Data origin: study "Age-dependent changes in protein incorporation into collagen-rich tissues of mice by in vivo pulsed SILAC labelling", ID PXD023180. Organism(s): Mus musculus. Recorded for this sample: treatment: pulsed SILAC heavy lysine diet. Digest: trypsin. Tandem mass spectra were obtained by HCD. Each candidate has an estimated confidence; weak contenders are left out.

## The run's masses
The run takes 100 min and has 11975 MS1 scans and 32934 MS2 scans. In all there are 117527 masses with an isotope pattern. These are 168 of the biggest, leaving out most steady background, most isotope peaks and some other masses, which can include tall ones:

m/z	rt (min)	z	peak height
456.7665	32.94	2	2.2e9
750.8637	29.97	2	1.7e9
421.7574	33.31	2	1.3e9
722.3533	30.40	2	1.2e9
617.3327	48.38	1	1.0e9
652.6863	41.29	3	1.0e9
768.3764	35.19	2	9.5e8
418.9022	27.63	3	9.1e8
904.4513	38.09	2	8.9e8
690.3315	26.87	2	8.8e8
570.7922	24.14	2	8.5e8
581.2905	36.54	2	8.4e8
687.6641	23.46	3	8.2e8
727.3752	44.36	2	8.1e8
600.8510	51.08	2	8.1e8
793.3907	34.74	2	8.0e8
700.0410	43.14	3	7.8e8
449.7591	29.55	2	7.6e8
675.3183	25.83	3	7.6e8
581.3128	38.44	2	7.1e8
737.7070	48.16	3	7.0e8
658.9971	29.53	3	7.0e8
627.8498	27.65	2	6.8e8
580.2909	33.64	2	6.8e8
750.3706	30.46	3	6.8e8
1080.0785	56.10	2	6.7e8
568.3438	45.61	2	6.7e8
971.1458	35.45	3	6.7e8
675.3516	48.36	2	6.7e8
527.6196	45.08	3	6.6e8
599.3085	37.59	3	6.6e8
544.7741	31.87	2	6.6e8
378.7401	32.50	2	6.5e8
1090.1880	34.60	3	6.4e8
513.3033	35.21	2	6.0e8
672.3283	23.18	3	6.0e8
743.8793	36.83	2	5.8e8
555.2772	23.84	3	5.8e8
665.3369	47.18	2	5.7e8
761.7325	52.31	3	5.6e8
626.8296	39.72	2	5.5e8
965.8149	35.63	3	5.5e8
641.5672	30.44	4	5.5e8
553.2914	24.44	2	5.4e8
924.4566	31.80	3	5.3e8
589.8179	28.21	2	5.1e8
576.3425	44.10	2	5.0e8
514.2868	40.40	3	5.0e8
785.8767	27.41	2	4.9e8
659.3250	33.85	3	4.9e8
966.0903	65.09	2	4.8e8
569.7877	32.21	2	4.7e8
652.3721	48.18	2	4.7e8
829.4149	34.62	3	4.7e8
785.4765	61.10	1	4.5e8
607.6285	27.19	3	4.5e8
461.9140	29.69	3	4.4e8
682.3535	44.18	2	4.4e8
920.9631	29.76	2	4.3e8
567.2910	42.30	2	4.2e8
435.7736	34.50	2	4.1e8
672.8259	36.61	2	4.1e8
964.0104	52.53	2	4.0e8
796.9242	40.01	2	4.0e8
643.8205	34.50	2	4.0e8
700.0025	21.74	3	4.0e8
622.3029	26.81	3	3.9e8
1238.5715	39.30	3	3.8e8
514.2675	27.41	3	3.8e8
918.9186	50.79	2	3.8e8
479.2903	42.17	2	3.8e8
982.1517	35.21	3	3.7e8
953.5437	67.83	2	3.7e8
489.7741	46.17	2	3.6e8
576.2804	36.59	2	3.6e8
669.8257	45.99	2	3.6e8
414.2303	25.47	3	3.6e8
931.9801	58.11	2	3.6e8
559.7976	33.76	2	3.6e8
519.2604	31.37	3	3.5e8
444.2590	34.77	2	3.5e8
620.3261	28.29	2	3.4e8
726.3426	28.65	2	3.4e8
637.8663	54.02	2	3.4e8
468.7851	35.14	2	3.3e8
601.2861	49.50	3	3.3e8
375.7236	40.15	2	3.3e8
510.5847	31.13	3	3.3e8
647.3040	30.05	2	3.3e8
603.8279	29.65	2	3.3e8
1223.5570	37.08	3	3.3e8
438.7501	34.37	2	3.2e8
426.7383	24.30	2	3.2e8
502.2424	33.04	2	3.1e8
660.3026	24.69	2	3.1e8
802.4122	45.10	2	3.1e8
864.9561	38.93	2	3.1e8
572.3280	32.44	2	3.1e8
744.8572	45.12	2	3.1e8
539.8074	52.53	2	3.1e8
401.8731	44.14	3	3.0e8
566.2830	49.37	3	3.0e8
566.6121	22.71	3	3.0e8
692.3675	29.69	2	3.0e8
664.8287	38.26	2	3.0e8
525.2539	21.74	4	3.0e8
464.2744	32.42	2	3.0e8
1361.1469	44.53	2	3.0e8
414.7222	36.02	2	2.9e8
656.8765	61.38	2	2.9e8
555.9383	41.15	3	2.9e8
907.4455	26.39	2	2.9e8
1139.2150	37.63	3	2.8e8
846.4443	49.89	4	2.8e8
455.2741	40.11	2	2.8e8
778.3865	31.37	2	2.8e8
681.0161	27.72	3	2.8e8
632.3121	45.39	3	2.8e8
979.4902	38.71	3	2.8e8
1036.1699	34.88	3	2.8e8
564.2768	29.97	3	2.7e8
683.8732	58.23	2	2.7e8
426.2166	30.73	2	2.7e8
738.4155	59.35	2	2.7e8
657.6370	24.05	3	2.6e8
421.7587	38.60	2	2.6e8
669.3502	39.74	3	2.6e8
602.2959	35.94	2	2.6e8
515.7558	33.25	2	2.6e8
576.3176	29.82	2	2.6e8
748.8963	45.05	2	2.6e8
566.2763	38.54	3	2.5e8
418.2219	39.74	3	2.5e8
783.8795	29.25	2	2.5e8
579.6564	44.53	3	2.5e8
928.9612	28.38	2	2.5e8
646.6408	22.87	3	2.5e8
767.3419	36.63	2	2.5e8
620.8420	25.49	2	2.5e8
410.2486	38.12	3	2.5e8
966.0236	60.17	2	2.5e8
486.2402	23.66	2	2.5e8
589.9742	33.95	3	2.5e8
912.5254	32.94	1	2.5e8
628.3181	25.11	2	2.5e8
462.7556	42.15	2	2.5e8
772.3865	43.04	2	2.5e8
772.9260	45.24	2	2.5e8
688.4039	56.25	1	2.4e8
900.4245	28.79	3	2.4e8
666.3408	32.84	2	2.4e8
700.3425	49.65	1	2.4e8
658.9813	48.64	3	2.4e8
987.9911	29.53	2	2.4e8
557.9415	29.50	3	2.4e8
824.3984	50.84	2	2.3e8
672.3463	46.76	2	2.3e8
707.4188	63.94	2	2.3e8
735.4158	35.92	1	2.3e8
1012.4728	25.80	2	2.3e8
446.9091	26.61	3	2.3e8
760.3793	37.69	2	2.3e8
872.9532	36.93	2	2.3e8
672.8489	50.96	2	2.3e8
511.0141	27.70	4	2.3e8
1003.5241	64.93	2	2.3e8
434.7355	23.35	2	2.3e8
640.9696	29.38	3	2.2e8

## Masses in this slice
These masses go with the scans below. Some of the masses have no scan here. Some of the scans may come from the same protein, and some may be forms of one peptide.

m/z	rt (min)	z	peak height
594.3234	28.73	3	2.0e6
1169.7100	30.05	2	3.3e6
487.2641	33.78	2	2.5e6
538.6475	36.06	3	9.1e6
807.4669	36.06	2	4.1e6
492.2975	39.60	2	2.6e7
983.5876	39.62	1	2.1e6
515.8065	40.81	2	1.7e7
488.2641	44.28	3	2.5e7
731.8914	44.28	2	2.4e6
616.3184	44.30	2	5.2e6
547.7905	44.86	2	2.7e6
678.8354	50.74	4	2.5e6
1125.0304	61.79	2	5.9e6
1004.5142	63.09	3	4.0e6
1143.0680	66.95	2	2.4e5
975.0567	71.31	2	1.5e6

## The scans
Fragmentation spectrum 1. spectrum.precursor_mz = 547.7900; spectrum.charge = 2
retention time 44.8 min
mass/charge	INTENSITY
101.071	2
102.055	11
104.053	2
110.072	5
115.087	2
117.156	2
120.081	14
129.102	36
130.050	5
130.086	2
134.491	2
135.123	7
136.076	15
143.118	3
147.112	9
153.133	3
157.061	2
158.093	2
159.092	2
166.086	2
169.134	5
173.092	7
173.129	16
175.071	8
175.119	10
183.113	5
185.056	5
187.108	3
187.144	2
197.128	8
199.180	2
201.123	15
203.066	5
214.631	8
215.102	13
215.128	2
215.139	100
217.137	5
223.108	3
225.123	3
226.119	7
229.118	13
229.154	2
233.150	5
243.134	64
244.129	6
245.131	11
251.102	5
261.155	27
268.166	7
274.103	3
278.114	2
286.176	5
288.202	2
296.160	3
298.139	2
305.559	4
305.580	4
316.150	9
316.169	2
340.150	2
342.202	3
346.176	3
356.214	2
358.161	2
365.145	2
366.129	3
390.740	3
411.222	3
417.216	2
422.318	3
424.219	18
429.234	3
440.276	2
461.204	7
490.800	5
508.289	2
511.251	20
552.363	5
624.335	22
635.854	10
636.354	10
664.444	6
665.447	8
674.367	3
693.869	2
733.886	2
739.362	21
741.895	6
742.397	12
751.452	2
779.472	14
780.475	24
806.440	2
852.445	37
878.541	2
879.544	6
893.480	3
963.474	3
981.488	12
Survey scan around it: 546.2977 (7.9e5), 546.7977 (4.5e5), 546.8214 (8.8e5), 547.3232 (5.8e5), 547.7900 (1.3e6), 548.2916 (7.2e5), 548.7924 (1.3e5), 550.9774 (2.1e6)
Fragment assignments: 147.112 -> y1; 261.155 -> y2; 424.219 -> y3; 511.251 -> y4; 624.335 -> y5; 739.362 -> y6; 852.445 -> y7; 981.488 -> y8; 243.134 -> b2; 356.214 -> b3; 129.102 -> y1-H2O; 130.086 -> y1-NH3; 244.129 -> y2-NH3; 963.474 -> y8-H2O; 225.123 -> b2-H2O; 215.139 -> a2; 173.129 -> int(LS-CO); 183.113 -> int(LS-H2O); 201.123 -> int(LS); 223.108 -> int(SY-CO); 229.118 -> int(LD); 251.102 -> int(SY); 278.114 -> int(YN); 298.139 -> int(DLS-H2O); 316.150 -> int(DLS); 340.150 -> int(ELD-H2O); 342.202 -> int(LDL); 358.161 -> int(ELD); 365.145 -> int(SYN); 429.234 -> int(LDLS); 102.055 -> E immonium; 136.076 -> Y immonium
Peptide candidates:
- LELDLSYNK [99%]
Source protein: Lumican (Lum, P51885)

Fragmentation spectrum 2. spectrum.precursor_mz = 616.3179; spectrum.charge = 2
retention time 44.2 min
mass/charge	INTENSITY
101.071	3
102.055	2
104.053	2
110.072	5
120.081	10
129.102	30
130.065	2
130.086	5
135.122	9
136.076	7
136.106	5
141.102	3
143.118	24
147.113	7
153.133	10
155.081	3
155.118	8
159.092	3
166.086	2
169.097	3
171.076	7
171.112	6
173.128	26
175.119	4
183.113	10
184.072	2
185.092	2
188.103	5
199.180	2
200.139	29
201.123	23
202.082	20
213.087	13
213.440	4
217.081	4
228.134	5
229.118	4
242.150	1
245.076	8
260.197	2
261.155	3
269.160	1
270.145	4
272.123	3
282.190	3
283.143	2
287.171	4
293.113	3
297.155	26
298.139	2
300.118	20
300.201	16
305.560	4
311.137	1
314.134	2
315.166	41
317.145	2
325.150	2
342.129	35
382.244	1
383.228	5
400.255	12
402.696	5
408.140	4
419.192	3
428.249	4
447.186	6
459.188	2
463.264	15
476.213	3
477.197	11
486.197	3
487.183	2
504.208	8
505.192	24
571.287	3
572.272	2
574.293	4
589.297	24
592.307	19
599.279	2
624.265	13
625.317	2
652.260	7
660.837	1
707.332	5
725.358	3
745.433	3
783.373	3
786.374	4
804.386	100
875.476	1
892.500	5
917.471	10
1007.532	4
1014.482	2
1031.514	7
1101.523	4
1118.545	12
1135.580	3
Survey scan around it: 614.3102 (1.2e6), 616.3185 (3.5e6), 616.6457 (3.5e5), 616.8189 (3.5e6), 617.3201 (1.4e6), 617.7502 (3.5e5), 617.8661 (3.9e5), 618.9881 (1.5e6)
Fragment assignments: 153.133 -> y1; 300.201 -> y2; 463.264 -> y3; 592.307 -> y4; 707.332 -> y5; 804.386 -> y6; 402.696 -> y6(2+); 917.471 -> y7; 1031.514 -> y8; 1118.545 -> y9; 201.123 -> b2; 315.166 -> b3; 428.249 -> b4; 135.122 -> y1-H2O; 136.106 -> y1-NH3; 282.190 -> y2-H2O; 574.293 -> y4-H2O; 786.374 -> y6-H2O; 1014.482 -> y8-NH3; 1101.523 -> y9-NH3; 183.113 -> b2-H2O; 297.155 -> b3-H2O; 298.139 -> b3-NH3; 173.128 -> a2; 287.171 -> a3; 400.255 -> a4; 184.072 -> int(SN-H2O); 185.092 -> int(PD-CO); 200.139 -> int(NI-CO); 202.082 -> int(SN); 213.087 -> int(PD); 217.081 -> int(DE-CO); 228.134 -> int(NI); 245.076 -> int(DE); 283.143 -> int(YF-CO); 293.113 -> int(EY); 311.137 -> int(YF); 342.129 -> int(PDE); 408.140 -> int(DEY); 505.192 -> int(PDEY); 652.260 -> int(PDEYF); 102.055 -> E immonium; 120.081 -> F immonium; 136.076 -> Y immonium
Peptide candidates:
- ISNIPDEYFK(+6) [99%]
Source protein: Lumican (Lum, P51885)

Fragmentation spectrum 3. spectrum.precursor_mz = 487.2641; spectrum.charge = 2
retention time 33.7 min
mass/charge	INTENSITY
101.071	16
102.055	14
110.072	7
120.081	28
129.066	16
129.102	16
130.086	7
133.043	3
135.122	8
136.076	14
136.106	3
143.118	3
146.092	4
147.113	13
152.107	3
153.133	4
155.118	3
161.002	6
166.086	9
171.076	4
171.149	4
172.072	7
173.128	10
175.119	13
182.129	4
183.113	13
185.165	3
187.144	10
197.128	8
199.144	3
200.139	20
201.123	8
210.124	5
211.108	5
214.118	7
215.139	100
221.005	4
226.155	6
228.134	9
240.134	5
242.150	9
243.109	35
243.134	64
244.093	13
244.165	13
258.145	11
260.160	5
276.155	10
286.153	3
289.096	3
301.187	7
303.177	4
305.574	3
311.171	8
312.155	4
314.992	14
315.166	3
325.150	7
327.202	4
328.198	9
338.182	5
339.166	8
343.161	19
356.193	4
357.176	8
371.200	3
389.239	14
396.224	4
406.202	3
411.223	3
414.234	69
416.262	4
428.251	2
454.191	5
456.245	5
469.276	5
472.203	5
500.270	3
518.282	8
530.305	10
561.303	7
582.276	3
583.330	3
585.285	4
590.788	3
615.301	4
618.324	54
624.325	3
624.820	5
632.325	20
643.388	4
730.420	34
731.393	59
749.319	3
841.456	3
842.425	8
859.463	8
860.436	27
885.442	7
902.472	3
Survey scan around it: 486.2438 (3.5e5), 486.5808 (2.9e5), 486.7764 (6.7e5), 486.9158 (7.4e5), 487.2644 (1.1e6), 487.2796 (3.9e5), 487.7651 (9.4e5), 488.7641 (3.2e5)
Fragment assignments: 147.113 -> y1; 276.155 -> y2; 389.239 -> y3; 518.282 -> y4; 632.325 -> y5; 731.393 -> y6; 860.436 -> y7; 243.134 -> b2; 456.245 -> b4; 585.285 -> b5; 129.102 -> y1-H2O; 130.086 -> y1-NH3; 258.145 -> y2-H2O; 500.270 -> y4-H2O; 615.301 -> y5-NH3; 842.425 -> y7-H2O; 215.139 -> a2; 428.251 -> a4; 325.150 -> int(EVN-H2O); 339.166 -> int(NEL-H2O); 343.161 -> int(EVN); 357.176 -> int(NEL); 472.203 -> int(EVNE); 102.055 -> E immonium
Peptide candidates:
- LEVNELEK [99%]
Source protein: Lumican (Lum, P51885)

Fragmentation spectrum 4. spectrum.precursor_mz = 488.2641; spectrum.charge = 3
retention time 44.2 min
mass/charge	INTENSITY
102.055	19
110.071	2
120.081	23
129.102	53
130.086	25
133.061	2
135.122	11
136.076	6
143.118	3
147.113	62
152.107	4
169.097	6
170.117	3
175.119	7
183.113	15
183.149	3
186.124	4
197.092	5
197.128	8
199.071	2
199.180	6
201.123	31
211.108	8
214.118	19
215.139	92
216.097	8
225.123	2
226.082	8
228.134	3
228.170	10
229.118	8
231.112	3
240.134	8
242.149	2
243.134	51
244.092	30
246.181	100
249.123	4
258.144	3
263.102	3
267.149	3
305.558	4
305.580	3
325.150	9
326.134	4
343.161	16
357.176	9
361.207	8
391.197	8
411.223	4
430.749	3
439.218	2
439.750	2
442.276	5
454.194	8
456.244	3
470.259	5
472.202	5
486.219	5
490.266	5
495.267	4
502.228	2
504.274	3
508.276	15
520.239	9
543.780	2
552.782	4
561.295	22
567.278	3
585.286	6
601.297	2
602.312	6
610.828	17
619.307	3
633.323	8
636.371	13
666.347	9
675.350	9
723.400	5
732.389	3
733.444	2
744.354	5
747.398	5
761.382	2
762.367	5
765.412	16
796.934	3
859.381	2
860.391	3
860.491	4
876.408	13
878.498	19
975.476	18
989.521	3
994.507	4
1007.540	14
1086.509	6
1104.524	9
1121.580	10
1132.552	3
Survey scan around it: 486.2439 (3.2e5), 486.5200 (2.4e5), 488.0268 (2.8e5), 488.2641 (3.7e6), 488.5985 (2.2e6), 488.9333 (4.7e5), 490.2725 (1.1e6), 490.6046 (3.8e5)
Against scan 3, this peptide measures about 489.26 Da heavier. Recurring here: that scan's b2, b4, b5 and y1. Shifted by that mass: scan 3's y2 to 765.412 (y6 here), y3 to 878.498 (y7 here), y4 to 1007.540 (y8 here), y5 to 1121.580 (y9 here).
Fragment assignments: 147.113 -> y1; 246.181 -> y2; 361.207 -> y3; 508.276 -> y4; 636.371 -> y5; 765.412 -> y6; 878.498 -> y7; 439.750 -> y7(2+); 1007.540 -> y8; 504.274 -> y8(2+); 1121.580 -> y9; 561.295 -> y9(2+); 610.828 -> y10(2+); 675.350 -> y11(2+); 243.134 -> b2; 456.244 -> b4; 585.286 -> b5; 129.102 -> y1-H2O; 130.086 -> y1-NH3; 228.170 -> y2-H2O; 490.266 -> y4-H2O; 747.398 -> y6-H2O; 860.491 -> y7-H2O; 430.749 -> y7-H2O(2+); 989.521 -> y8-H2O; 495.267 -> y8-H2O(2+); 552.782 -> y9-NH3(2+); 602.312 -> y10-NH3(2+); 666.347 -> y11-H2O(2+); 225.123 -> b2-H2O; 439.218 -> b4-NH3; 567.278 -> b5-H2O; 215.139 -> a2; 186.124 -> int(VN-CO); 201.123 -> int(EV-CO); 211.108 -> int(EV-H2O); 214.118 -> int(VN); 216.097 -> int(NE-CO); 226.082 -> int(NE-H2O); 229.118 -> int(EV); 240.134 -> int(EK-H2O); 244.092 -> int(NE); 258.144 -> int(EK); 263.102 -> int(FD); 325.150 -> int(EVN-H2O); 343.161 -> int(EVN); 357.176 -> int(NEL); 391.197 -> int(KFD); 472.202 -> int(EVNE); 486.219 -> int(NELE); 520.239 -> int(EKFD); 102.055 -> E immonium; 120.081 -> F immonium
Peptide candidates:
- LEVNELEKFDVK [99%]
Source protein: Lumican (Lum, P51885)

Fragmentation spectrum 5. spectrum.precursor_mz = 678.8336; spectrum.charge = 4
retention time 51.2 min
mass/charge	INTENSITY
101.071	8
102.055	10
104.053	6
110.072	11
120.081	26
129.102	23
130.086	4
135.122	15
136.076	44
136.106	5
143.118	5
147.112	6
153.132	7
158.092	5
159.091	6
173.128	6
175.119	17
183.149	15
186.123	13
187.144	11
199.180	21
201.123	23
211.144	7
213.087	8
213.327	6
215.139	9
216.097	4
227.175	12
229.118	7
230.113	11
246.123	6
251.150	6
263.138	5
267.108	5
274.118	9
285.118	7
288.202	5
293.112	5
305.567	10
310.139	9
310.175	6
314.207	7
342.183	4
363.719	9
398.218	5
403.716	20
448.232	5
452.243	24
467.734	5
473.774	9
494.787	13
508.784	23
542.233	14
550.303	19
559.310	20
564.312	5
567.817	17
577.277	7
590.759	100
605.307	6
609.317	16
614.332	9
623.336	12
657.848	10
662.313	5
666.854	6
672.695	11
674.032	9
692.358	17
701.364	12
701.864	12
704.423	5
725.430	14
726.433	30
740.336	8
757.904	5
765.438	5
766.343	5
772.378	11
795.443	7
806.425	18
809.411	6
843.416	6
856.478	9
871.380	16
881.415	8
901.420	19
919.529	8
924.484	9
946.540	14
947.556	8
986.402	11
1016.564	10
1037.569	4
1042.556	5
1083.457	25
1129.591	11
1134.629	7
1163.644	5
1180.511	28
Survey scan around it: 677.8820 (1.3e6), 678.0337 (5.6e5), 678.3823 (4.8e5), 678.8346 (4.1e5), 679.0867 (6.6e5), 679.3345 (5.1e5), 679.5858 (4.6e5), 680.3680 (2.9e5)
Fragment assignments: 175.119 -> y1; 288.202 -> y2; 448.232 -> y3; 577.277 -> y4; 740.336 -> y5; 871.380 -> y6; 986.402 -> y7; 1083.457 -> y8; 542.233 -> y8(2+); 1180.511 -> y9; 590.759 -> y9(2+); 251.150 -> b2; 806.425 -> b7; 403.716 -> b7(2+); 452.243 -> b8(2+); 1016.564 -> b9; 508.784 -> b9(2+); 559.310 -> b10(2+); 623.336 -> b11(2+); 666.854 -> b12(2+); 158.092 -> y1-NH3; 550.303 -> b10-H2O(2+); 614.332 -> b11-H2O(2+); 657.848 -> b12-H2O(2+); 701.364 -> b13-H2O(2+); 757.904 -> b14-H2O(2+); 173.128 -> int(SL-CO); 183.149 -> int(PL-CO); 187.144 -> int(LT-CO); 201.123 -> int(SL); 211.144 -> int(PL); 213.087 -> int(PD); 215.139 -> int(LT); 216.097 -> int(QS); 229.118 -> int(LD); 230.113 -> int(TQ); 293.112 -> int(YE); 310.139 -> int(PPD); 101.071 -> Q immonium; 102.055 -> E immonium; 104.053 -> M immonium; 110.072 -> H immonium; 136.076 -> Y immonium; 701.864 -> b13-H2O(2+) M+1
Peptide candidates:
- HLRLDGNPLTQSSLPPDMYEC(cam)LR [99%]
Source protein: Lumican (Lum, P51885)

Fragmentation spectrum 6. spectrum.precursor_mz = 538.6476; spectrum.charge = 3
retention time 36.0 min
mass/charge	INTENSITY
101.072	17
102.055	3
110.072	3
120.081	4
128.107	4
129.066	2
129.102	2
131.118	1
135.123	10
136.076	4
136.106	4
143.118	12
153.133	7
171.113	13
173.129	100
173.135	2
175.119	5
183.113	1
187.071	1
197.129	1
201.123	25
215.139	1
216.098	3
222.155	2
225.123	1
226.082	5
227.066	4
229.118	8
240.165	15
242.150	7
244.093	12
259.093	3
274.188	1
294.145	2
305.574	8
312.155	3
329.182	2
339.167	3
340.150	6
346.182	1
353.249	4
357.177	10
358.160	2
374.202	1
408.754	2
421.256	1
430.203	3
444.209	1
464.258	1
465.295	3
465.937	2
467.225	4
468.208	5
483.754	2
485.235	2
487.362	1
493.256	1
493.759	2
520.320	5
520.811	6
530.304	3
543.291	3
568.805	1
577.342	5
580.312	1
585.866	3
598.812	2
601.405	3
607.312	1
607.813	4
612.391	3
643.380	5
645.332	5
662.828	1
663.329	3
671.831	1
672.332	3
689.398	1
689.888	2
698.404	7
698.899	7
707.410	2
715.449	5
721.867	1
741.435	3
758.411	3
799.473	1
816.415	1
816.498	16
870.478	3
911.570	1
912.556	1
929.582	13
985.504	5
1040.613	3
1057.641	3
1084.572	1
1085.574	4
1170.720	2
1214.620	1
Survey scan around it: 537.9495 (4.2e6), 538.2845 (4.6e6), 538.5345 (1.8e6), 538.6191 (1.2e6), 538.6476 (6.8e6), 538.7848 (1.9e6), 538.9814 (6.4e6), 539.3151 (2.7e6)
Fragment assignments: 153.133 -> y1; 240.165 -> y2; 353.249 -> y3; 487.362 -> y4; 601.405 -> y5; 715.449 -> y6; 816.498 -> y7; 408.754 -> y7(2+); 929.582 -> y8; 465.295 -> y8(2+); 1057.641 -> y9; 1170.720 -> y10; 585.866 -> y10(2+); 643.380 -> y11(2+); 707.410 -> y12(2+); 201.123 -> b2; 329.182 -> b3; 444.209 -> b4; 135.123 -> y1-H2O; 136.106 -> y1-NH3; 222.155 -> y2-H2O; 799.473 -> y7-NH3; 911.570 -> y8-H2O; 912.556 -> y8-NH3; 1040.613 -> y9-NH3; 520.320 -> y9-H2O(2+); 520.811 -> y9-NH3(2+); 698.404 -> y12-H2O(2+); 698.899 -> y12-NH3(2+); 183.113 -> b2-H2O; 312.155 -> b3-NH3; 173.129 -> a2; 197.129 -> int(LT-H2O); 215.139 -> int(LT); 216.098 -> int(TN); 229.118 -> int(DL); 242.150 -> int(LQ); 244.093 -> int(QD); 357.177 -> int(LQD); 464.258 -> int(TNNK(+6)); 485.235 -> int(QDLQ); 101.072 -> Q immonium
Peptide candidates:
- SLQDLQLTNNK(+6)ISK(+6) [99%]
Source protein: Lumican (Lum, P51885)

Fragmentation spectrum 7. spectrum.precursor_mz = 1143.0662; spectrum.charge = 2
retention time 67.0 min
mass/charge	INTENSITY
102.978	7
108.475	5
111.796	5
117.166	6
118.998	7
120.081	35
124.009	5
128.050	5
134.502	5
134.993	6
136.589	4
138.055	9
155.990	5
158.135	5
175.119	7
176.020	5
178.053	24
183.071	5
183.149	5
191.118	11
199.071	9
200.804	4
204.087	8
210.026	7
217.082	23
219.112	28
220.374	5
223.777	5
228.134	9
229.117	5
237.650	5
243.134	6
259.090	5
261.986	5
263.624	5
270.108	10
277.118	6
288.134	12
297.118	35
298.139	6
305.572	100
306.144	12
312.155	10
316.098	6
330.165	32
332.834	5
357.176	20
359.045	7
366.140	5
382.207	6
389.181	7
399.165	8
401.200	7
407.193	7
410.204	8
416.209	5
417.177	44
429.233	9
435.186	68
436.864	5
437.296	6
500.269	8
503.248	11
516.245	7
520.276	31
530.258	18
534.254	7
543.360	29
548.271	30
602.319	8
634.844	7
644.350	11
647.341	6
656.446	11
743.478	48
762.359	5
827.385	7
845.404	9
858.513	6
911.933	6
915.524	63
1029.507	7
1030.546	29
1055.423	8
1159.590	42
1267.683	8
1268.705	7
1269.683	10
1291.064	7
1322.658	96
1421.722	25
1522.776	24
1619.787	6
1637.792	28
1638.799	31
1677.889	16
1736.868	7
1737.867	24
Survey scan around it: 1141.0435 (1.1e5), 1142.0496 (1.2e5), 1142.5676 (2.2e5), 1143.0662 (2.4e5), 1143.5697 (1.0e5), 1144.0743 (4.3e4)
Fragment assignments: none
Peptide candidates: no peptide assigned

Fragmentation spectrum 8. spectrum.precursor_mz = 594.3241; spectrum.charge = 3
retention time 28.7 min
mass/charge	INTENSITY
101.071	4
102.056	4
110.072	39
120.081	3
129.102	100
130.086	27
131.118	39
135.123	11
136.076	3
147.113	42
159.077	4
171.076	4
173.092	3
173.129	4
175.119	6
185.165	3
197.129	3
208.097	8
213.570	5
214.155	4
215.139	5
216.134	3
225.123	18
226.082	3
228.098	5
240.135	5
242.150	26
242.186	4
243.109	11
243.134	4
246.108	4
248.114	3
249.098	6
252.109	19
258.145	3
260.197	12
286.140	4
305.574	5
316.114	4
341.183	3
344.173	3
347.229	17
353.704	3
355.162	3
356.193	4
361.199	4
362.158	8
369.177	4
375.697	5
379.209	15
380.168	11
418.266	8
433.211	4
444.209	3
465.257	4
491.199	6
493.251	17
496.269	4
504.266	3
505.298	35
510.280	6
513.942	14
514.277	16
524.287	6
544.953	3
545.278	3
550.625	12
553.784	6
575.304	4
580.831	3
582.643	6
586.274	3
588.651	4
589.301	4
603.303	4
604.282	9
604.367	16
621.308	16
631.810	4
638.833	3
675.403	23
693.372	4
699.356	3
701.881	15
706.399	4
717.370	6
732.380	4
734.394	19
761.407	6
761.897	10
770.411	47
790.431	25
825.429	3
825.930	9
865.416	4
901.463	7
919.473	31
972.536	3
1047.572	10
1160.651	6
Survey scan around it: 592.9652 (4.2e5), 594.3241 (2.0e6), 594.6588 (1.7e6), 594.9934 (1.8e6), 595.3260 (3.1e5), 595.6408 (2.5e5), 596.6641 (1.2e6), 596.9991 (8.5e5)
Fragment assignments: 147.113 -> y1; 260.197 -> y2; 347.229 -> y3; 418.266 -> y4; 505.298 -> y5; 604.367 -> y6; 675.403 -> y7; 790.431 -> y8; 919.473 -> y9; 1047.572 -> y10; 524.287 -> y10(2+); 1160.651 -> y11; 580.831 -> y11(2+); 701.881 -> y13(2+); 770.411 -> y14(2+); 513.942 -> y14(3+); 242.150 -> b2; 379.209 -> b3; 493.251 -> b4; 621.308 -> b5; 734.394 -> b6; 496.269 -> b8(2+); 553.784 -> b9(2+); 589.301 -> b10(2+); 638.833 -> b11(2+); 129.102 -> y1-H2O; 130.086 -> y1-NH3; 242.186 -> y2-H2O; 901.463 -> y9-H2O; 693.372 -> y13-NH3(2+); 761.407 -> y14-H2O(2+); 761.897 -> y14-NH3(2+); 825.429 -> y15-H2O(2+); 825.930 -> y15-NH3(2+); 225.123 -> b2-NH3; 361.199 -> b3-H2O; 603.303 -> b5-H2O; 604.282 -> b5-NH3; 717.370 -> b6-NH3; 214.155 -> a2; 465.257 -> a4; 706.399 -> a6; 588.651 -> parent-NH3(3+); 159.077 -> int(SA); 228.098 -> int(SAS-H2O); 240.135 -> int(KE-H2O); 243.109 -> int(NQ); 246.108 -> int(SAS); 252.109 -> int(HN); 258.145 -> int(KE); 286.140 -> int(DAV); 316.114 -> int(EDA); 356.193 -> int(NQL); 380.168 -> int(QHN); 444.209 -> int(KEDA); 101.071 -> Q immonium; 102.056 -> E immonium; 110.072 -> H immonium; 514.277 -> y14(3+) M+1
Peptide candidates:
- LQHNQLKEDAVSASLK [99%]
Source protein: Lumican (Lum, P51885)

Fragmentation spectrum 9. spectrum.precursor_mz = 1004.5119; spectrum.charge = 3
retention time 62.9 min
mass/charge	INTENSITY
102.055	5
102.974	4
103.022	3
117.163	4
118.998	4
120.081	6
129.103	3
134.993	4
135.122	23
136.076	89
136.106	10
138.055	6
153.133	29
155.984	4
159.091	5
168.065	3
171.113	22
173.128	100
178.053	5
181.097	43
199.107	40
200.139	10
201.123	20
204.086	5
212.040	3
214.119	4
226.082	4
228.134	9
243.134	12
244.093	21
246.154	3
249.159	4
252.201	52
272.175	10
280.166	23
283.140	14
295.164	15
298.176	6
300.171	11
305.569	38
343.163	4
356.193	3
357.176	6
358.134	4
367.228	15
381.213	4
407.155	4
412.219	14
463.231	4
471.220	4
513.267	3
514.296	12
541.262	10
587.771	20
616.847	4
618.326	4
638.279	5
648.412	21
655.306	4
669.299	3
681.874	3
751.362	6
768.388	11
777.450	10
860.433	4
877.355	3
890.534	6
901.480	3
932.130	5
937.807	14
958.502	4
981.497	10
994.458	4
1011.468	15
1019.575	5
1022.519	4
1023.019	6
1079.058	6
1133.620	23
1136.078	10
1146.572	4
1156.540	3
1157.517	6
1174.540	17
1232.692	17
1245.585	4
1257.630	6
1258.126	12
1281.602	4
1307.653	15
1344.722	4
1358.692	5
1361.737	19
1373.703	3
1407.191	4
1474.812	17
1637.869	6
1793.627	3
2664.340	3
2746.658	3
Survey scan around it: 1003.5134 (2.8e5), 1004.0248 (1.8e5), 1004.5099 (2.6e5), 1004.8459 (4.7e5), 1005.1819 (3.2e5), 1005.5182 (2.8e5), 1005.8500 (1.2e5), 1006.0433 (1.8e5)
Fragment assignments: 153.133 -> y1; 252.201 -> y2; 367.228 -> y3; 514.296 -> y4; 648.412 -> y5; 777.450 -> y6; 890.534 -> y7; 1019.575 -> y8; 1133.620 -> y9; 1232.692 -> y10; 616.847 -> y10(2+); 1361.737 -> y11; 1474.812 -> y12; 1637.869 -> y13; 1022.519 -> y16(2+); 1079.058 -> y17(2+); 1136.078 -> y18(2+); 1257.630 -> y20(2+); 937.807 -> y23(3+); 201.123 -> b2; 298.176 -> b3; 135.122 -> y1-H2O; 136.106 -> y1-NH3; 1344.722 -> y11-NH3; 280.166 -> b3-H2O; 381.213 -> b4-H2O; 173.128 -> a2; 171.113 -> int(PT-CO); 181.097 -> int(PT-H2O); 199.107 -> int(PT); 200.139 -> int(NL-CO); 214.119 -> int(VN); 226.082 -> int(NE-H2O); 228.134 -> int(NL); 243.134 -> int(LE); 244.093 -> int(NE); 343.163 -> int(VNE); 357.176 -> int(ENL); 358.134 -> int(NEN); 407.155 -> int(ENY); 412.219 -> int(PTVN); 471.220 -> int(NENL); 541.262 -> int(PTVNE); 655.306 -> int(PTVNEN); 102.055 -> E immonium; 120.081 -> F immonium; 136.076 -> Y immonium; 1023.019 -> y16(2+) M+1; 1258.126 -> y20(2+) M+1
Peptide candidates:
- SIPTVNENLENYYLEVNELEK(+6)FDVK(+6) [99%]
Source protein: Lumican (Lum, P51885)

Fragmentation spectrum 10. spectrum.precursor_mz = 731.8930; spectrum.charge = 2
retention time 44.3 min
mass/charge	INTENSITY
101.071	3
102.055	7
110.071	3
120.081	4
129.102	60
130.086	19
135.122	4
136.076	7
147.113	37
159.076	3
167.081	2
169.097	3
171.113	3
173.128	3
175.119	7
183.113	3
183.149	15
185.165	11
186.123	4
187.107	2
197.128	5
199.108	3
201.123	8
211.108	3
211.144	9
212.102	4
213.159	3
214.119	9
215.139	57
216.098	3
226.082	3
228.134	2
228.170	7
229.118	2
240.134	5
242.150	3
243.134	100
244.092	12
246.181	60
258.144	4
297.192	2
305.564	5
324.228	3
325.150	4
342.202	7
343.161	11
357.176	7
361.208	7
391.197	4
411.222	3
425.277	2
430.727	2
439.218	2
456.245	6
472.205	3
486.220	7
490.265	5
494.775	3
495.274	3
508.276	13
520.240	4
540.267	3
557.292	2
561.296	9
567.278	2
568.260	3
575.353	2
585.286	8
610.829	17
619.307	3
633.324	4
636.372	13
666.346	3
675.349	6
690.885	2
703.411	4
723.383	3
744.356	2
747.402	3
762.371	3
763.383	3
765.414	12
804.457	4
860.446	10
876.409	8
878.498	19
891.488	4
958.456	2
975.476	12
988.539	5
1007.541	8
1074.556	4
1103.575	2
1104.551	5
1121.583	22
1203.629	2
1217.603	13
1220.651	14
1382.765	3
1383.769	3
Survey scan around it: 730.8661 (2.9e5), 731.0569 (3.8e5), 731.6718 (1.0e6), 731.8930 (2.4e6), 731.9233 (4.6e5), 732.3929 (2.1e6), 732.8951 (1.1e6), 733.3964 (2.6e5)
The same neutral mass as scan 4, in a different charge state and at about the same time. Shared peaks include scan 4's y5, y6, y7, y8, y9, y9(2+), y10(2+) and y11(2+).
Fragment assignments: 147.113 -> y1; 246.181 -> y2; 361.208 -> y3; 508.276 -> y4; 636.372 -> y5; 765.414 -> y6; 878.498 -> y7; 1007.541 -> y8; 1121.583 -> y9; 561.296 -> y9(2+); 1220.651 -> y10; 610.829 -> y10(2+); 675.349 -> y11(2+); 243.134 -> b2; 342.202 -> b3; 456.245 -> b4; 585.286 -> b5; 1217.603 -> b10; 129.102 -> y1-H2O; 130.086 -> y1-NH3; 228.170 -> y2-H2O; 490.265 -> y4-H2O; 747.402 -> y6-H2O; 495.274 -> y8-H2O(2+); 1103.575 -> y9-H2O; 1104.551 -> y9-NH3; 1203.629 -> y10-NH3; 666.346 -> y11-H2O(2+); 439.218 -> b4-NH3; 567.278 -> b5-H2O; 568.260 -> b5-NH3; 215.139 -> a2; 557.292 -> a5; 723.383 -> parent-NH3(2+); 186.123 -> int(VN-CO); 201.123 -> int(EV-CO); 211.108 -> int(EV-H2O); 214.119 -> int(VN); 216.098 -> int(NE-CO); 226.082 -> int(NE-H2O); 229.118 -> int(EV); 240.134 -> int(EK-H2O); 244.092 -> int(NE); 258.144 -> int(EK); 325.150 -> int(EVN-H2O); 343.161 -> int(EVN); 357.176 -> int(NEL); 391.197 -> int(KFD); 472.205 -> int(EVNE); 486.220 -> int(NELE); 520.240 -> int(EKFD); 102.055 -> E immonium; 120.081 -> F immonium
Peptide candidates:
- LEVNELEKFDVK [99%]
Source protein: Lumican (Lum, P51885)

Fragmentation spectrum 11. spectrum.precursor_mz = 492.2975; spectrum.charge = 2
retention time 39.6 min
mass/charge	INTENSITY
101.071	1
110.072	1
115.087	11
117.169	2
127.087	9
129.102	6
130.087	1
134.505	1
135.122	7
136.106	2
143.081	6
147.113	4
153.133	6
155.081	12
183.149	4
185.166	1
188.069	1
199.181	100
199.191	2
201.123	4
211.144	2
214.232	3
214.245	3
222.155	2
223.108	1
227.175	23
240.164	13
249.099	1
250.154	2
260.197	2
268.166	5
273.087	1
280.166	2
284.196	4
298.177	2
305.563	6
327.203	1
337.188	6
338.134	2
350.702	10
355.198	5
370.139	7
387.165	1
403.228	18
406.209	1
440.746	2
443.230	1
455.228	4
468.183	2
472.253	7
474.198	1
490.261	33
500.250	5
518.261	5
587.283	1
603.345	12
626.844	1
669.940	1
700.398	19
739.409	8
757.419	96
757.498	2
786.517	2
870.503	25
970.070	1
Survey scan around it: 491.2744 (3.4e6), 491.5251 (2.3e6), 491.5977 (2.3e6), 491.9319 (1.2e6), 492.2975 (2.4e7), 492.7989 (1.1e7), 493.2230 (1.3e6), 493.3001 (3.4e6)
Fragment assignments: 153.133 -> y1; 240.164 -> y2; 403.228 -> y3; 490.261 -> y4; 603.345 -> y5; 700.398 -> y6; 350.702 -> y6(2+); 757.419 -> y7; 870.503 -> y8; 227.175 -> b2; 284.196 -> b3; 135.122 -> y1-H2O; 136.106 -> y1-NH3; 222.155 -> y2-H2O; 472.253 -> y4-H2O; 739.409 -> y7-H2O; 199.181 -> a2; 127.087 -> int(GP-CO); 155.081 -> int(GP); 183.149 -> int(PL-CO); 201.123 -> int(LS); 211.144 -> int(PL); 268.166 -> int(LGP); 280.166 -> int(PLS-H2O); 298.177 -> int(PLS); 338.134 -> int(SYS); 355.198 -> int(GPLS)
Peptide candidates:
- ILGPLSYSK(+6) [99%]
Source protein: Lumican (Lum, P51885)

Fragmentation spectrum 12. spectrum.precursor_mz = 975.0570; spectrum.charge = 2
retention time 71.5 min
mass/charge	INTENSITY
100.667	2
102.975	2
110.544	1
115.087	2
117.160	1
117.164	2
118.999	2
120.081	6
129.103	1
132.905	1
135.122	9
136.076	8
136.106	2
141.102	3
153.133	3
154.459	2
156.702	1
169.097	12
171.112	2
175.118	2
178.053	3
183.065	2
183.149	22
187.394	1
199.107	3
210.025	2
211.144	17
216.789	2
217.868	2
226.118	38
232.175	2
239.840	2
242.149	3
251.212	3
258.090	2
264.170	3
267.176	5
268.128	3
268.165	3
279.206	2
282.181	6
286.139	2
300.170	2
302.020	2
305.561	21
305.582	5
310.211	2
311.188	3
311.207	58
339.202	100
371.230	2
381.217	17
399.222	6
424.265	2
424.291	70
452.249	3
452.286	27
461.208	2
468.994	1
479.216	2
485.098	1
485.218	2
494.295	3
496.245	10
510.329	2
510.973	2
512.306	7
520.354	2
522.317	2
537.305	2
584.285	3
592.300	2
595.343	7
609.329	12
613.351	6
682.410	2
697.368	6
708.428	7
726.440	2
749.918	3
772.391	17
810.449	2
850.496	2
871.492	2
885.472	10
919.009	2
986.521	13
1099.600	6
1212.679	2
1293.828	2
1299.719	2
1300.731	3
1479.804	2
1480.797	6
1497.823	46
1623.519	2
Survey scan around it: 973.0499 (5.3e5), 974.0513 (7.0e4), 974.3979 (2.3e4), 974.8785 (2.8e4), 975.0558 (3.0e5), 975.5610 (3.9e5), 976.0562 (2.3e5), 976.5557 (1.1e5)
Fragment assignments: 153.133 -> y1; 267.176 -> y2; 381.217 -> y3; 496.245 -> y4; 609.329 -> y5; 772.391 -> y6; 885.472 -> y7; 986.521 -> y8; 1099.600 -> y9; 1212.679 -> y10; 1299.719 -> y11; 1497.823 -> y13; 211.144 -> b2; 282.181 -> b3; 339.202 -> b4; 452.286 -> b5; 850.496 -> b9; 135.122 -> y1-H2O; 136.106 -> y1-NH3; 479.216 -> y4-NH3; 592.300 -> y5-NH3; 1479.804 -> y13-H2O; 1480.797 -> y13-NH3; 264.170 -> b3-H2O; 183.149 -> a2; 311.207 -> a4; 424.291 -> a5; 141.102 -> int(PA-CO); 169.097 -> int(PA); 171.112 -> int(GL); 199.107 -> int(PT); 226.118 -> int(PAG); 242.149 -> int(AGL); 268.128 -> int(PTS-H2O); 268.165 -> int(GLP); 286.139 -> int(PTS); 399.222 -> int(LPTS); 512.306 -> int(PTSLL); 537.305 -> int(PAGLPT); 613.351 -> int(PTSLLT); 136.076 -> Y immonium; 1300.731 -> y11 M+1
Peptide candidates:
- LPAGLPTSLLTLYLDNNK(+6) [99%]
Source protein: Lumican (Lum, P51885)

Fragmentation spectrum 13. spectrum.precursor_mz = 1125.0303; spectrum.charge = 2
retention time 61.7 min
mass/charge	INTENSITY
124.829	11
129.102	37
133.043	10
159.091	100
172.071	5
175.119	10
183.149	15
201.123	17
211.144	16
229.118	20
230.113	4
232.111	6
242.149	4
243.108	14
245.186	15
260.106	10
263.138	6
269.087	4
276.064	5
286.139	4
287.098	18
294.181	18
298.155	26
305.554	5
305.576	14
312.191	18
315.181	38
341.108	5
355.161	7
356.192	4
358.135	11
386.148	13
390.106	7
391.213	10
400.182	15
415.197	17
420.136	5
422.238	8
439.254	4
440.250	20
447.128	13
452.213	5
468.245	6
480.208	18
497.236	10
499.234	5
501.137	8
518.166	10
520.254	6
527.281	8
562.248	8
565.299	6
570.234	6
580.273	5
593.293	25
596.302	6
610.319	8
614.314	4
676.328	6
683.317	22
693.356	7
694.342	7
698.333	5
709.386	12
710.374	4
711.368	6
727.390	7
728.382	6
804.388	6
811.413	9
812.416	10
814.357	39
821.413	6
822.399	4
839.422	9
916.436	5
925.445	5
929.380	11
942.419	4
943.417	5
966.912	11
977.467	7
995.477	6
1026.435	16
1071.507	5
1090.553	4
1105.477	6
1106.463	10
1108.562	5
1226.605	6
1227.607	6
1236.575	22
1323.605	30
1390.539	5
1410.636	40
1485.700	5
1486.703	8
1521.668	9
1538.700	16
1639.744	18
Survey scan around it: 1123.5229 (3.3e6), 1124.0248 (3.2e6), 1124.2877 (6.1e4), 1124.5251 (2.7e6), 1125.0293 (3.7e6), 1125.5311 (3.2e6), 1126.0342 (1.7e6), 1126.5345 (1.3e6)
Fragment assignments: 175.119 -> y1; 391.213 -> y3; 520.254 -> y4; 683.317 -> y5; 814.357 -> y6; 929.380 -> y7; 1026.435 -> y8; 1236.575 -> y10; 1323.605 -> y11; 1410.636 -> y12; 1538.700 -> y13; 1639.744 -> y14; 925.445 -> y16(2+); 229.118 -> b2; 286.139 -> b3; 400.182 -> b4; 497.236 -> b5; 610.319 -> b6; 711.368 -> b7; 839.422 -> b8; 1105.477 -> y9-H2O; 1106.463 -> y9-NH3; 1521.668 -> y13-NH3; 916.436 -> y16-H2O(2+); 480.208 -> b5-NH3; 593.293 -> b6-NH3; 693.356 -> b7-H2O; 694.342 -> b7-NH3; 821.413 -> b8-H2O; 822.399 -> b8-NH3; 995.477 -> b10-H2O; 1108.562 -> b11-H2O; 201.123 -> a2; 287.098 -> int(DGN); 294.181 -> int(PLT-H2O); 312.191 -> int(PLT); 440.250 -> int(PLTQ); 527.281 -> int(PLTQS); 614.314 -> int(PLTQSS)
Peptide candidates:
- LDGNPLTQSSLPPDMYECLR [99%]
Source protein: Lumican (Lum, P51885)

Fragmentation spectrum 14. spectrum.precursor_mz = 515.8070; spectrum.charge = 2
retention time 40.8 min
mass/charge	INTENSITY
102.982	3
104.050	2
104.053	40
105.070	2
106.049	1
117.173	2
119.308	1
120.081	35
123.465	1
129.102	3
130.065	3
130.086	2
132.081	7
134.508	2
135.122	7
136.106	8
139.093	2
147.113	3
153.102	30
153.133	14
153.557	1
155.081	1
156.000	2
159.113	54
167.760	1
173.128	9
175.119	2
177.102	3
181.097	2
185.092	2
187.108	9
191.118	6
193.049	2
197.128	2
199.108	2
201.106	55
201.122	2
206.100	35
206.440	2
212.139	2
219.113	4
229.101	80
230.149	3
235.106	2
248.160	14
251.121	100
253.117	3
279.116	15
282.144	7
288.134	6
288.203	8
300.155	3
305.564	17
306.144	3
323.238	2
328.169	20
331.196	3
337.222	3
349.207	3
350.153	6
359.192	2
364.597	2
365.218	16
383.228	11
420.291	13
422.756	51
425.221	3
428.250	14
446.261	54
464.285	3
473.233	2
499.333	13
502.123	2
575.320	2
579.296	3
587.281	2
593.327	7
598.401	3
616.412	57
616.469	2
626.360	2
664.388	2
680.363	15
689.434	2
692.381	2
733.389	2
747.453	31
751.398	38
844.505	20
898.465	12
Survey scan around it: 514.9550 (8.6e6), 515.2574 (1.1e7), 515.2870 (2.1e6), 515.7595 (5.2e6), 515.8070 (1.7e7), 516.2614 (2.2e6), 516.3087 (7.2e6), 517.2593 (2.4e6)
Fragment assignments: 153.133 -> y1; 323.238 -> y3; 420.291 -> y4; 616.412 -> y6; 747.453 -> y7; 844.505 -> y8; 422.756 -> y8(2+); 187.108 -> b2; 135.122 -> y1-H2O; 136.106 -> y1-NH3; 159.113 -> a2; 328.169 -> int(VPM); 365.218 -> int(PPGI); 425.221 -> int(PMVP); 579.296 -> int(PMVPPG); 104.053 -> M immonium
Peptide candidates:
- SVPMVPPGIK(+6) [99%]
Source protein: Lumican (Lum, P51885)

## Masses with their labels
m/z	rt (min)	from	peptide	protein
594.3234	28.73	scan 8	LQHNQLKEDAVSASLK	Lum
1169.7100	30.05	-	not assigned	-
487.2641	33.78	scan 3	LEVNELEK	Lum
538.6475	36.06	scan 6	SLQDLQLTNNK(+6)ISK(+6)	Lum
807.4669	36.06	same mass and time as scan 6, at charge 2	SLQDLQLTNNK(+6)ISK(+6)	Lum
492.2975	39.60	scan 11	ILGPLSYSK(+6)	Lum
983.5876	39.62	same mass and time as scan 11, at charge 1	ILGPLSYSK(+6)	Lum
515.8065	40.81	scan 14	SVPMVPPGIK(+6)	Lum
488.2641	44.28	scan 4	LEVNELEKFDVK	Lum
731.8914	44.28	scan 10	LEVNELEKFDVK	Lum
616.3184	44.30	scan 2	ISNIPDEYFK(+6)	Lum
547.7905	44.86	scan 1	LELDLSYNK	Lum
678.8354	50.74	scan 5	HLRLDGNPLTQSSLPPDMYEC(cam)LR	Lum
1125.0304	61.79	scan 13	LDGNPLTQSSLPPDMYECLR	Lum
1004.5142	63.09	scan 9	SIPTVNENLENYYLEVNELEK(+6)FDVK(+6)	Lum
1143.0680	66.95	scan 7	not assigned	-
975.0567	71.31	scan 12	LPAGLPTSLLTLYLDNNK(+6)	Lum

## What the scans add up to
- Scans 1, 2, 3, 4, 5, 6, 8, 9, 10, 11, 12, 13 and 14: 12 peptides of Lumican (Lum, P51885). These scans cover residues 60-69, 138-151, 166-181, 199-226, 257-265, 268-292, 297-305 and 308-330 of its 338 residues.